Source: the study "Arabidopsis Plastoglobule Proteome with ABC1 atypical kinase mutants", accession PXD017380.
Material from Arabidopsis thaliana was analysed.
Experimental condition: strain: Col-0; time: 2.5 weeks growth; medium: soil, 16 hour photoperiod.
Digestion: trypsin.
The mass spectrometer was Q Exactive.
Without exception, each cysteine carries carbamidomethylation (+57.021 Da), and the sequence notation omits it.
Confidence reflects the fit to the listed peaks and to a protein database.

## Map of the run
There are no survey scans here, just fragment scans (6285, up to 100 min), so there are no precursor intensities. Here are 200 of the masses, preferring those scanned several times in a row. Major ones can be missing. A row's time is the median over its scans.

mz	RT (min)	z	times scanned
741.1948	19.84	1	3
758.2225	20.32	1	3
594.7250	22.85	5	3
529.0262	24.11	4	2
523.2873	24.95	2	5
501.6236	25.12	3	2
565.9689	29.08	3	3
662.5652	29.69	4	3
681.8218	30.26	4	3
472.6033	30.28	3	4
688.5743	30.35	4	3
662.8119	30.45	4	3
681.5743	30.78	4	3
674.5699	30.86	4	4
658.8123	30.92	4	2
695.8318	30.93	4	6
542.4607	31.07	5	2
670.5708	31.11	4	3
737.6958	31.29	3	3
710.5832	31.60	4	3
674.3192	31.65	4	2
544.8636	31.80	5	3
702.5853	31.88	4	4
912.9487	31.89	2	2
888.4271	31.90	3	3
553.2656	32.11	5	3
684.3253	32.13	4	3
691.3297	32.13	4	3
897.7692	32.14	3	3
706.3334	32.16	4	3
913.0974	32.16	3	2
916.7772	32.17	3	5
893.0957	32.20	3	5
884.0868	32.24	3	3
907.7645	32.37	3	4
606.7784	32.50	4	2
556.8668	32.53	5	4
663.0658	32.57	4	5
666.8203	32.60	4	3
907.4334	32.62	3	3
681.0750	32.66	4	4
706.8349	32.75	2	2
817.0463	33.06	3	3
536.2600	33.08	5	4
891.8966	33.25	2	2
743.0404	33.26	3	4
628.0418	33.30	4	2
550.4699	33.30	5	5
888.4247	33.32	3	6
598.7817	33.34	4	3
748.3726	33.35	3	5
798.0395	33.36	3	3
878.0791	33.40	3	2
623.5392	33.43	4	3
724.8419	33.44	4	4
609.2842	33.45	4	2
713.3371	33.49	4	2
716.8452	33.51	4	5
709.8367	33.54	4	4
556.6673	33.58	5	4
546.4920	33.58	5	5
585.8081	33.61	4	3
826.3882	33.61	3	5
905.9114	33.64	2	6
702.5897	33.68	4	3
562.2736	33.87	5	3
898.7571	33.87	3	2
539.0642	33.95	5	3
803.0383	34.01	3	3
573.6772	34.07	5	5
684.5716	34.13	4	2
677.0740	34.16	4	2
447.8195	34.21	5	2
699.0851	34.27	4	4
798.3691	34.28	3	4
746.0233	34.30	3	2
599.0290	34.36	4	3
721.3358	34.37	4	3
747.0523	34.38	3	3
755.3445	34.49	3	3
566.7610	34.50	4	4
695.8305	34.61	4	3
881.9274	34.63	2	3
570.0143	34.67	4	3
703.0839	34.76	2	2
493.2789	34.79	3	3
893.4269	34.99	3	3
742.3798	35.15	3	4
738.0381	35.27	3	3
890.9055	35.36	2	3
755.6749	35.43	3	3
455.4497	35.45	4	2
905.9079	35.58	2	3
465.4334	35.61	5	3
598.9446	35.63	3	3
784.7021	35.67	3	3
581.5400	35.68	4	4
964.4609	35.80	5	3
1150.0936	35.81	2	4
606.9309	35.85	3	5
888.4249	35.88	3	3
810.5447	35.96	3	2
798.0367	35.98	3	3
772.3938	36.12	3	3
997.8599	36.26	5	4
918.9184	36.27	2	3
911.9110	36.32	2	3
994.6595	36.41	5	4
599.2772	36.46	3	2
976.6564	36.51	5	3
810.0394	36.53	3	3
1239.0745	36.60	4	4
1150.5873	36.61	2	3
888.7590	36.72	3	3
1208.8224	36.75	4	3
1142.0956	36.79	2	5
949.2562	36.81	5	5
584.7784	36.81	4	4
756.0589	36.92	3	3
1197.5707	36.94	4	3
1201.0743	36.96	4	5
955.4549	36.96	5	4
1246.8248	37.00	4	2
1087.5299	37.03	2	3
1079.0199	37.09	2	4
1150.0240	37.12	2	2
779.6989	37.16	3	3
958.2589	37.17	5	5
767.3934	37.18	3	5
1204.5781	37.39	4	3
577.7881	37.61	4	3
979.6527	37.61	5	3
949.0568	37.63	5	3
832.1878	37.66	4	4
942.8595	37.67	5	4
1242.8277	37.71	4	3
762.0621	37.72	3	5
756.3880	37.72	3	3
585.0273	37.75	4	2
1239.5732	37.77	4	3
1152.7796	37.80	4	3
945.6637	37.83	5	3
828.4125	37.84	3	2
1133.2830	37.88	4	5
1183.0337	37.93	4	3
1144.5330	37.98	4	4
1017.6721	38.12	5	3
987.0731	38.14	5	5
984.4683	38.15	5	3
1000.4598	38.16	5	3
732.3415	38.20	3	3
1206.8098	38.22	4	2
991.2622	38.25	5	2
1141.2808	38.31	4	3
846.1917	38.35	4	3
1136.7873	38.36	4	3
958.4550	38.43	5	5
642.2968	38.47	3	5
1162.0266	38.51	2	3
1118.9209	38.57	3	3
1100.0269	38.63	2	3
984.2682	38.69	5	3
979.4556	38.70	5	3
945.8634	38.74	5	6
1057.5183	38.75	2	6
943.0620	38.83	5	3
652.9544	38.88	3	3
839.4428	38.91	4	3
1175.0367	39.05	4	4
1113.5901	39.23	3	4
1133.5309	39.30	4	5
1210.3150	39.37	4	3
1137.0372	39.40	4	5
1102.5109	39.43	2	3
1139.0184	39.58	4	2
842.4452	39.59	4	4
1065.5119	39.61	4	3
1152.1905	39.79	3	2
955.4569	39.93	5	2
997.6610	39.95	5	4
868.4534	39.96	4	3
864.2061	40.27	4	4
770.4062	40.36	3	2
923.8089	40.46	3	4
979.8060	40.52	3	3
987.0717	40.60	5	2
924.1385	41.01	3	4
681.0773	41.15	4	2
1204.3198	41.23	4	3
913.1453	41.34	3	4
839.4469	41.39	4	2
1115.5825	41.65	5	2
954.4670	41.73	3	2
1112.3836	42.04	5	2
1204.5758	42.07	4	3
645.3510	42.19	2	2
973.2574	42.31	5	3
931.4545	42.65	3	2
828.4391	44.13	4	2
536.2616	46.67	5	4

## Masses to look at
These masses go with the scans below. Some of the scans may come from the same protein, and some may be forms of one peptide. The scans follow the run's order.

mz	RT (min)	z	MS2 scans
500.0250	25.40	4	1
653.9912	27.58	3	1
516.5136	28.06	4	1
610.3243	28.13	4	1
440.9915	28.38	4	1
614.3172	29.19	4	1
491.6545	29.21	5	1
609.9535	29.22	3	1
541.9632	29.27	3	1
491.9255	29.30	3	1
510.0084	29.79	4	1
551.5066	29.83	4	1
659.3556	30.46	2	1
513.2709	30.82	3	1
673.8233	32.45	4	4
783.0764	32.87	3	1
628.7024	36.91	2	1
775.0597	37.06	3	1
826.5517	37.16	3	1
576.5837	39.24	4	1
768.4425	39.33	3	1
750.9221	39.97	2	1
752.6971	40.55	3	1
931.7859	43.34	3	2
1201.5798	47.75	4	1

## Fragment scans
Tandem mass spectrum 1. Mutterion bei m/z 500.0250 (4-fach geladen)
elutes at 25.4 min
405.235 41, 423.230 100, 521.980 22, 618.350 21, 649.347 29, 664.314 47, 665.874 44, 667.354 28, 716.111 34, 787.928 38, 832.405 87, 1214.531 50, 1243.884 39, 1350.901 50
Assignments: 423.230 = b4; 832.405 = y8; 664.314 = y6; 665.874 = y12^2+; 787.928 = y14^2+; 649.347 = b6-H2O; 667.354 = b6
Candidates:
1. HATIPFKLEKPASTESP[+15.9949]K	outside chance
From: Protein disulfide isomerase-like 1-4 (PDIL1-4, Q9FF55), if the peptide is right

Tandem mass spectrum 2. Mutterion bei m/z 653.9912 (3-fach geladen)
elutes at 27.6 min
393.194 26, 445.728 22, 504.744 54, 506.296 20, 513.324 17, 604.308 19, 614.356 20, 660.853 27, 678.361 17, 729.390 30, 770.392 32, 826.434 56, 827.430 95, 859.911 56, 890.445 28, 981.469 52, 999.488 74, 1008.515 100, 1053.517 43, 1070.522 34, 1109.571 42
Assignments: 999.488 = b9; 981.469 = b9-H2O; 1070.522 = b10; 729.390 = y7-CH4SO; 890.445 = y8; 393.194 = y3; 445.728 = y8^2+; 678.361 = y6
Candidates:
1. ELNSGLRNDAPDTAIAM[+15.9949]R	uncertain
From: Phosphoglucan, water dikinase, chloroplastic (GWD3, Q6ZY51), if the peptide is right

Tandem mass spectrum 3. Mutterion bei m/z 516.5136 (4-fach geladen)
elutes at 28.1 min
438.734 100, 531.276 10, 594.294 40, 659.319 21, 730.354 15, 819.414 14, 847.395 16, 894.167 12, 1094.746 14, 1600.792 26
Assignments: 438.734 = y7^2+; 594.294 = b10^2+; 659.319 = internal PRFEE; 847.395 = b7; 730.354 = internal PRFEEA
Candidates:
1. EREDGLFKPDPRFEEAK	uncertain
From: Alpha-glucan phosphorylase 2, cytosolic (PHS2, Q9SD76), if the peptide is right

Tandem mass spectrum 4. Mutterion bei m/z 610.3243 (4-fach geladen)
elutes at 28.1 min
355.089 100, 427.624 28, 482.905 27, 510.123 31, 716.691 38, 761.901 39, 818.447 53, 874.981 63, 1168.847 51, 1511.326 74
Assignments: 874.981 = y16^2+; 818.447 = y15^2+; 761.901 = y14^2+
Candidates:
1. NGYNQIILNARPNGVNQDGKPR	uncertain
From: Beta-amylase 6 (BAM6, Q8L762), if the peptide is right

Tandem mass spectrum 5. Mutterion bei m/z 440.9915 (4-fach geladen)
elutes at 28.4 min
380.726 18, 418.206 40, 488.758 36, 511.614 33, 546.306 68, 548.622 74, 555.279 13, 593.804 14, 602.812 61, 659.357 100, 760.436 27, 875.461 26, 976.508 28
Assignments: 659.357 = y12^2+; 546.306 = y5; 602.812 = y11^2+; 418.206 = y4; 488.758 = y9^2+; 511.614 = y14^3+; 976.508 = y9; 760.436 = y7; 875.461 = y8; 380.726 = y7^2+; 593.804 = y11-H2O^2+
Candidates:
1. VESKLDLTDTIKDGAR	secure
From: Protein ACTIVITY OF BC1 COMPLEX KINASE 1, chloroplastic (ABC1K1, Q8RWG1)

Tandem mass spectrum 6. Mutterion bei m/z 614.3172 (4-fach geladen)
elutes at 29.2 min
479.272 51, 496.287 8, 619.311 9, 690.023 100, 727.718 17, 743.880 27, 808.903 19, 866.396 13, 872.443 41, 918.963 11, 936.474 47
Assignments: 690.023 = y17^3+; 479.272 = y7^2+; 936.474 = y15^2+; 872.443 = y14^2+; 743.880 = y12^2+; 727.718 = y18^3+
Candidates:
1. TGDLPVQKEGEEVDYRNVLHR	probable
From: 4-hydroxy-3-methylbut-2-en-1-yl diphosphate synthase (ferredoxin), chloroplastic (ISPG, F4K0E8)

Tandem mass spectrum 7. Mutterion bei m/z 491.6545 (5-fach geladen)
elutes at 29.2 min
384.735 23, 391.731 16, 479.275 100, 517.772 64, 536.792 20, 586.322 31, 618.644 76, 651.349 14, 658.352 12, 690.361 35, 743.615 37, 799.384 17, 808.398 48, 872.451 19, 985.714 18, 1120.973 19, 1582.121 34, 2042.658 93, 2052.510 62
Assignments: 479.275 = y7^2+; 808.398 = y13^2+; 586.322 = y9^2+; 536.792 = y8^2+; 872.451 = y14^2+; 799.384 = y13-H2O^2+
Candidates:
1. TGDLPVQKEGEEVDYRNVLHR	probable
From: 4-hydroxy-3-methylbut-2-en-1-yl diphosphate synthase (ferredoxin), chloroplastic (ISPG, F4K0E8)

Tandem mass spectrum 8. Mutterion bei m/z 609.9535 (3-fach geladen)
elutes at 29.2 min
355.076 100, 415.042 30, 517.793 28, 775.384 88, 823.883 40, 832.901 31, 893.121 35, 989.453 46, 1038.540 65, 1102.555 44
Assignments: 775.384 = y14^2+; 1038.540 = y10-CH4SO; 989.453 = y9; 1102.555 = y10; 823.883 = y15-H2O^2+; 832.901 = y15^2+
Candidates:
1. YDFDGKLAMSM[+15.9949]TAHPK	uncertain
2. YDFDGKLAM[+15.9949]SMTAHPK	uncertain
Too few site-determining ions to place the modification firmly.
From: Probable carotenoid cleavage dioxygenase 4, chloroplastic (CCD4, O49675)

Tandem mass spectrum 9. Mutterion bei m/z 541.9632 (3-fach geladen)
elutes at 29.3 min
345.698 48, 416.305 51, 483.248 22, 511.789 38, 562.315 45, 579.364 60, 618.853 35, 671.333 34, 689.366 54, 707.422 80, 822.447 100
Assignments: 822.447 = y6; 707.422 = y5; 579.364 = y4; 416.305 = y3; 345.698 = y5-NH3^2+; 562.315 = y9^2+; 511.789 = y8^2+; 618.853 = y10^2+; 671.333 = b7-H2O
Candidates:
1. SDGKLTSLDQYIKR	secure
From: Endoplasmin homolog (HSP90-7, Q9STX5)

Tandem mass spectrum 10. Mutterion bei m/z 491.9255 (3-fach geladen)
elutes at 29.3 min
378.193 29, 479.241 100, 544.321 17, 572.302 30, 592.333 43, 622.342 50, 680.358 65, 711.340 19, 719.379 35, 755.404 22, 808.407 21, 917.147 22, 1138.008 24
Assignments: 479.241 = y5; 592.333 = y6; 719.379 = b6; 572.302 = b5; 378.193 = y4; 755.404 = y7
Candidates:
1. SQKDIFYITGSSK	probable
From: Endoplasmin homolog (HSP90-7, Q9STX5)

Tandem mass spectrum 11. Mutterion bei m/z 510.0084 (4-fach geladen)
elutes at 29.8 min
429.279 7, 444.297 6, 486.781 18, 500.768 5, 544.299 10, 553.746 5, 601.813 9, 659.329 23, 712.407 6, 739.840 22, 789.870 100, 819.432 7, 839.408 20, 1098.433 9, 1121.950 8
Assignments: 789.870 = y13^2+; 659.329 = y11^2+; 739.840 = b13^2+; 839.408 = y14^2+; 486.781 = y8^2+; 544.299 = y9^2+; 601.813 = y10^2+; 444.297 = y3; 712.407 = y6-NH3
Candidates:
1. IVFVTCDDDDKVADIRR	secure
From: Phosphoglucan, water dikinase, chloroplastic (GWD3, Q6ZY51)

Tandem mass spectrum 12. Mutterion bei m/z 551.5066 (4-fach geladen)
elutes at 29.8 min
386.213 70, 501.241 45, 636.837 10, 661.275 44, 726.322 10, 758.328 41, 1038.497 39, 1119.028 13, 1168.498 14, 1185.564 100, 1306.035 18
Assignments: 386.213 = y4; 501.241 = y5; 661.275 = y6; 758.328 = y7
Candidates:
1. LM[+15.9949]PDKKDFGYSFPCDGPGR	uncertain
From: Photosystem I P700 chlorophyll a apoprotein A2 (psaB, P56767), if the peptide is right

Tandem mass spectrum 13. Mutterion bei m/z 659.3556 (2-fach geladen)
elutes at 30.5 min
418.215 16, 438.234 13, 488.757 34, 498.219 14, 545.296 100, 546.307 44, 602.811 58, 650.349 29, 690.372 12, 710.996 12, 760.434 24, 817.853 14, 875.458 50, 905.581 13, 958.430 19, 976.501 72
Compared with scan 5, this peptide measures about 443.24 Da lighter. Shared peaks include that scan's y5, y7, y8, y9, y9^2+ and y11^2+.
Assignments: 545.296 = y10^2+; 976.501 = y9; 602.811 = y11^2+; 875.458 = y8; 546.307 = y5; 488.757 = y9^2+; 650.349 = precursor-H2O^2+; 760.434 = y7; 438.234 = y8^2+
Candidates:
1. LDLTDTIKDGAR	secure
From: Protein ACTIVITY OF BC1 COMPLEX KINASE 1, chloroplastic (ABC1K1, Q8RWG1)

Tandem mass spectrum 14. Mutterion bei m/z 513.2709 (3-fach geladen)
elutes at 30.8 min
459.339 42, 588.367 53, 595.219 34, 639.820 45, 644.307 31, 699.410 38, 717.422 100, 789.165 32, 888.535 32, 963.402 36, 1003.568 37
Assignments: 717.422 = y6; 588.367 = y5; 699.410 = y6-H2O; 644.307 = b6-CH4SO
Candidates:
1. LFM[+15.9949]ENGIEELAKK	uncertain
From: Ferredoxin--nitrite reductase, chloroplastic (NIR1, Q39161), if the peptide is right

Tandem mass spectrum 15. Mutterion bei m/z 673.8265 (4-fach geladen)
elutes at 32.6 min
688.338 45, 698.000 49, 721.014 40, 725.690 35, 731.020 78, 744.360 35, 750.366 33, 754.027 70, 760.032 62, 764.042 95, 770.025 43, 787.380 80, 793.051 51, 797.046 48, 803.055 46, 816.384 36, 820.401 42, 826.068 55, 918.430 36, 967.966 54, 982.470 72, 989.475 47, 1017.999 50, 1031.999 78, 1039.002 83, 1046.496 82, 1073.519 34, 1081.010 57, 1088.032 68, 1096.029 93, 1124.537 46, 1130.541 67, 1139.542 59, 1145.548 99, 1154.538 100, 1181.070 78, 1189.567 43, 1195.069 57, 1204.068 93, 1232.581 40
Assignments: no assignments
Candidates: unknown

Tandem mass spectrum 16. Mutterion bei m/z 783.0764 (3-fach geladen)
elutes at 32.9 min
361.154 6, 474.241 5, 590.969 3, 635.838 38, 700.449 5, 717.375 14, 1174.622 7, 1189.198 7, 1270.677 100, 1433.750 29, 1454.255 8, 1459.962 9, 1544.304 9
Assignments: 1270.677 = y12; 635.838 = y12^2+; 1433.750 = y13; 717.375 = y13^2+; 361.154 = internal CTV; 474.241 = internal ICTV; 700.449 = y6
Candidates:
1. AQQICTVLYPGDATENGKLLR	uncertain
From: Alpha-glucan phosphorylase 2, cytosolic (PHS2, Q9SD76), if the peptide is right

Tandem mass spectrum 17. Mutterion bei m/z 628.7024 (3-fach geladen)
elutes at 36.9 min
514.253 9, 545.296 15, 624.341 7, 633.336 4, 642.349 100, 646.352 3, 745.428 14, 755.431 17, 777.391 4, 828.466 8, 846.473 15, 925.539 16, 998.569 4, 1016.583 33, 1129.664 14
Assignments: 642.349 = y6; 1016.583 = b10; 755.431 = y7; 925.539 = y9; 545.296 = y5; 846.473 = b8; 1129.664 = b11; 745.428 = b7; 828.466 = b8-H2O; 624.341 = y6-H2O; 998.569 = b10-H2O; 646.352 = b6
Candidates:
1. ALAKDFVTLGLLPPTAEK	probable
From: Uncharacterized aarF domain-containing protein kinase At1g71810, chloroplastic (At1g71810, Q94BU1)

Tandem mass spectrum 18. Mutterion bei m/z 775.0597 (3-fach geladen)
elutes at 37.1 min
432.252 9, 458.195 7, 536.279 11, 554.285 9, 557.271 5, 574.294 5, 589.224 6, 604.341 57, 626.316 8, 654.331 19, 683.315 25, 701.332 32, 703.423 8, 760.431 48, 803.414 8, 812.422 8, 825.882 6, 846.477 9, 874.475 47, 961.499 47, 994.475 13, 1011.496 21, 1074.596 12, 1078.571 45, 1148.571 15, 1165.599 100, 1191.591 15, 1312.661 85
Assignments: 1165.599 = y12; 1312.661 = y13; 604.341 = y6; 760.431 = y8; 874.475 = y9; 1078.571 = y11; 701.332 = b7; 683.315 = b7-H2O; 1011.496 = b10; 654.331 = internal PVM[+15.9949]PNV; 1148.571 = y12-NH3; 994.475 = b10-NH3; 536.279 = b6-H2O; 554.285 = b6; 432.252 = y4; 703.423 = y7; 803.414 = y16-NH3^2+; 574.294 = y12-H2O^2+
Candidates:
1. QTGAPVM[+15.9949]PNVFSGFNGVTASVAR	probable
From: Probable carotenoid cleavage dioxygenase 4, chloroplastic (CCD4, O49675)

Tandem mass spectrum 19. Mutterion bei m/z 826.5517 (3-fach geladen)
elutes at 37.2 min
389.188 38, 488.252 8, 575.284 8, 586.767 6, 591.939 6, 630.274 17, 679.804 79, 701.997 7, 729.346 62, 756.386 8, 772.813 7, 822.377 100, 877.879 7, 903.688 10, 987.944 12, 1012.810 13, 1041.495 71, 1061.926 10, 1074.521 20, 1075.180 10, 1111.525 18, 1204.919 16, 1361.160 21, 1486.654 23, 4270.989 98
Assignments: no assignments
Candidates: none found

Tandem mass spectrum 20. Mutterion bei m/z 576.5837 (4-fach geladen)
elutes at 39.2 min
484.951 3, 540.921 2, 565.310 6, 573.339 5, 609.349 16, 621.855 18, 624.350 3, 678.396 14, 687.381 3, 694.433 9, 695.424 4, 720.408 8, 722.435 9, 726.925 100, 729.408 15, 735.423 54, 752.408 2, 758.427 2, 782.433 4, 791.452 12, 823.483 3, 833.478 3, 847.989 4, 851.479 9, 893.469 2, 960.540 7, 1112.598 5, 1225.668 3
Assignments: 726.925 = y11^2+; 735.423 = y17^3+; 621.855 = y9^2+; 609.349 = b5; 678.396 = y10^2+; 791.452 = y12^2+; 722.435 = b6; 851.479 = b7; 960.540 = y15^2+; 565.310 = y8^2+; 1112.598 = y8-NH3; 782.433 = y12-H2O^2+; 695.424 = y5; 847.989 = y13^2+; 823.483 = a7; 484.951 = y11^3+; 1225.668 = y9-NH3; 833.478 = b7-H2O; 758.427 = internal PIIYRD
Candidates:
1. VQRPQIEPIIYRDLFLFR	secure
From: Protein ACTIVITY OF BC1 COMPLEX KINASE 1, chloroplastic (ABC1K1, Q8RWG1)

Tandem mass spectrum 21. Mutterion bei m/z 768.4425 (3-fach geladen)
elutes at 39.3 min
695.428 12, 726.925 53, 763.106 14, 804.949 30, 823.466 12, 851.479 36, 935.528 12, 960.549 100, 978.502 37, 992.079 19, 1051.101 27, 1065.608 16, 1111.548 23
The same neutral mass as scan 20, in a different charge state and at about the same time. Recurring here: that scan's b7, y5, y11^2+ and y15^2+.
Assignments: 960.549 = y15^2+; 726.925 = y11^2+; 851.479 = b7; 804.949 = b13^2+; 695.428 = y5
Candidates:
1. VQRPQIEPIIYRDLFLFR	uncertain
From: Protein ACTIVITY OF BC1 COMPLEX KINASE 1, chloroplastic (ABC1K1, Q8RWG1), if the peptide is right

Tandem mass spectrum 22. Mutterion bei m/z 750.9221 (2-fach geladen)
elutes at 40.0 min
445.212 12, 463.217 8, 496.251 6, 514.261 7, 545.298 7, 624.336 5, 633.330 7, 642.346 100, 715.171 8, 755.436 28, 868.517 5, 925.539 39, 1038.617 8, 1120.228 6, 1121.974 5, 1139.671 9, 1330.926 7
Against scan 17, this peptide measures about 383.26 Da lighter. The peaks in common include that scan's y5, y6, y7 and y9. Moved by the same mass: scan 17's b8 to 463.217 (b4 here), b10 to 633.330 (b6 here).
Assignments: 642.346 = y6; 925.539 = y9; 755.436 = y7; 445.212 = b4-H2O; 1139.671 = y11; 463.217 = b4; 1038.617 = y10; 633.330 = b6; 545.298 = y5; 624.336 = y6-H2O; 868.517 = y8
Candidates:
1. DFVTLGLLPPTAEK	secure
From: Uncharacterized aarF domain-containing protein kinase At1g71810, chloroplastic (At1g71810, Q94BU1)

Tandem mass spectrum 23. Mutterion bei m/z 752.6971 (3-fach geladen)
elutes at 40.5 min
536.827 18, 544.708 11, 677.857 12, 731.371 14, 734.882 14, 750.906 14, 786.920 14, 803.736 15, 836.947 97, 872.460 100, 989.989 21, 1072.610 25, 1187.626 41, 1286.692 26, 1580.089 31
Assignments: 872.460 = y16^2+; 836.947 = y15^2+; 1187.626 = y10; 1286.692 = y11; 1072.610 = y9; 750.906 = y13^2+
Candidates:
1. DYSM[+15.9949]ATADVVDAEVRELVEK	probable
From: ATP-dependent zinc metalloprotease FTSH 5, chloroplastic (FTSH5, Q9FH02)

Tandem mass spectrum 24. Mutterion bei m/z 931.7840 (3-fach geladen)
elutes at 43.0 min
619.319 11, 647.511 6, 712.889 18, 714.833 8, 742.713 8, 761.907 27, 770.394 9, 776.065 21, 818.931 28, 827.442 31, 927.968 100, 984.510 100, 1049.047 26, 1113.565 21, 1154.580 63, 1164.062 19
Assignments: no assignments
Candidates: no reliable match

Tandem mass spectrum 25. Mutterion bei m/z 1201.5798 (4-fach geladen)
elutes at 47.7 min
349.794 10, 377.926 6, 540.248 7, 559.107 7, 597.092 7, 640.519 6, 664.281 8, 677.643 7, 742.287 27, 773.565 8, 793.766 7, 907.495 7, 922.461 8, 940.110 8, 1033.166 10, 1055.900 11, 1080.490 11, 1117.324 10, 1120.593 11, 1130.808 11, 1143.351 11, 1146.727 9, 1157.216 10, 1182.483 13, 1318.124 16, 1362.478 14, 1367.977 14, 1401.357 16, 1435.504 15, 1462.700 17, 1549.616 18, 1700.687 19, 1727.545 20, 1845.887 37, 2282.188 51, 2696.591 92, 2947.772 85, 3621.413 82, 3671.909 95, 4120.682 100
Assignments: no assignments
Candidates: unidentified

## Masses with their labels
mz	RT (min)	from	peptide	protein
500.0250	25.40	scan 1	HATIPFKLEKPASTESP[+15.9949]K (only a guess)	PDIL1-4, if the peptide is right
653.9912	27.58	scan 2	ELNSGLRNDAPDTAIAM[+15.9949]R (uncertain)	GWD3, if the peptide is right
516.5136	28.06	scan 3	EREDGLFKPDPRFEEAK (uncertain)	PHS2, if the peptide is right
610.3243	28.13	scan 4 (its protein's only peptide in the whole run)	NGYNQIILNARPNGVNQDGKPR (uncertain)	BAM6, if the peptide is right (rests on one peptide)
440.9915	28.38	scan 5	VESKLDLTDTIKDGAR	ABC1K1
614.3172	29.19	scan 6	TGDLPVQKEGEEVDYRNVLHR	ISPG
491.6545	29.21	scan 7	TGDLPVQKEGEEVDYRNVLHR	ISPG
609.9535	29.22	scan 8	YDFDGKLAMSM[+15.9949]TAHPK (site uncertain)	CCD4
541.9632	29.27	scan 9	SDGKLTSLDQYIKR	HSP90-7
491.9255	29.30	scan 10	SQKDIFYITGSSK	HSP90-7
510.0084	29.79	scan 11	IVFVTCDDDDKVADIRR	GWD3
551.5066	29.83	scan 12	LM[+15.9949]PDKKDFGYSFPCDGPGR (uncertain)	psaB, if the peptide is right
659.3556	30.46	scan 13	LDLTDTIKDGAR	ABC1K1
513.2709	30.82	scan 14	LFM[+15.9949]ENGIEELAKK (uncertain)	NIR1, if the peptide is right
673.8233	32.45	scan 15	unlabelled	-
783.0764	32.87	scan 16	AQQICTVLYPGDATENGKLLR (uncertain)	PHS2, if the peptide is right
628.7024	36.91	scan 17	ALAKDFVTLGLLPPTAEK	At1g71810
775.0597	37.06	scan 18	QTGAPVM[+15.9949]PNVFSGFNGVTASVAR	CCD4
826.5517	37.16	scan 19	unlabelled	-
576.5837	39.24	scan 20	VQRPQIEPIIYRDLFLFR	ABC1K1
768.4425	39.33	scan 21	VQRPQIEPIIYRDLFLFR (uncertain)	ABC1K1, if the peptide is right
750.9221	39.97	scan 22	DFVTLGLLPPTAEK	At1g71810
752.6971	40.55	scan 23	DYSM[+15.9949]ATADVVDAEVRELVEK	FTSH5
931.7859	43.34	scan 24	unlabelled	-
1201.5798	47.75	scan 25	unlabelled	-

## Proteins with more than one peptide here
- Scans 5, 13 and 20: 3 peptides of Protein ACTIVITY OF BC1 COMPLEX KINASE 1, chloroplastic (ABC1K1, Q8RWG1). These scans cover residues 266-283 and 597-612 of its 682 residues. Scan 21 may belong here too.
- Scans 8 and 18: 2 peptides of Probable carotenoid cleavage dioxygenase 4, chloroplastic (CCD4, O49675). These scans cover residues 193-215 and 274-289 of its 595 residues.
- Scans 9 and 10: 2 peptides of Endoplasmin homolog (HSP90-7, Q9STX5). These scans cover residues 547-560 and 564-576 of its 823 residues.
- Scans 17 and 22: 2 peptides of Uncharacterized aarF domain-containing protein kinase At1g71810, chloroplastic (At1g71810, Q94BU1). These scans cover residues 390-407 of its 692 residues.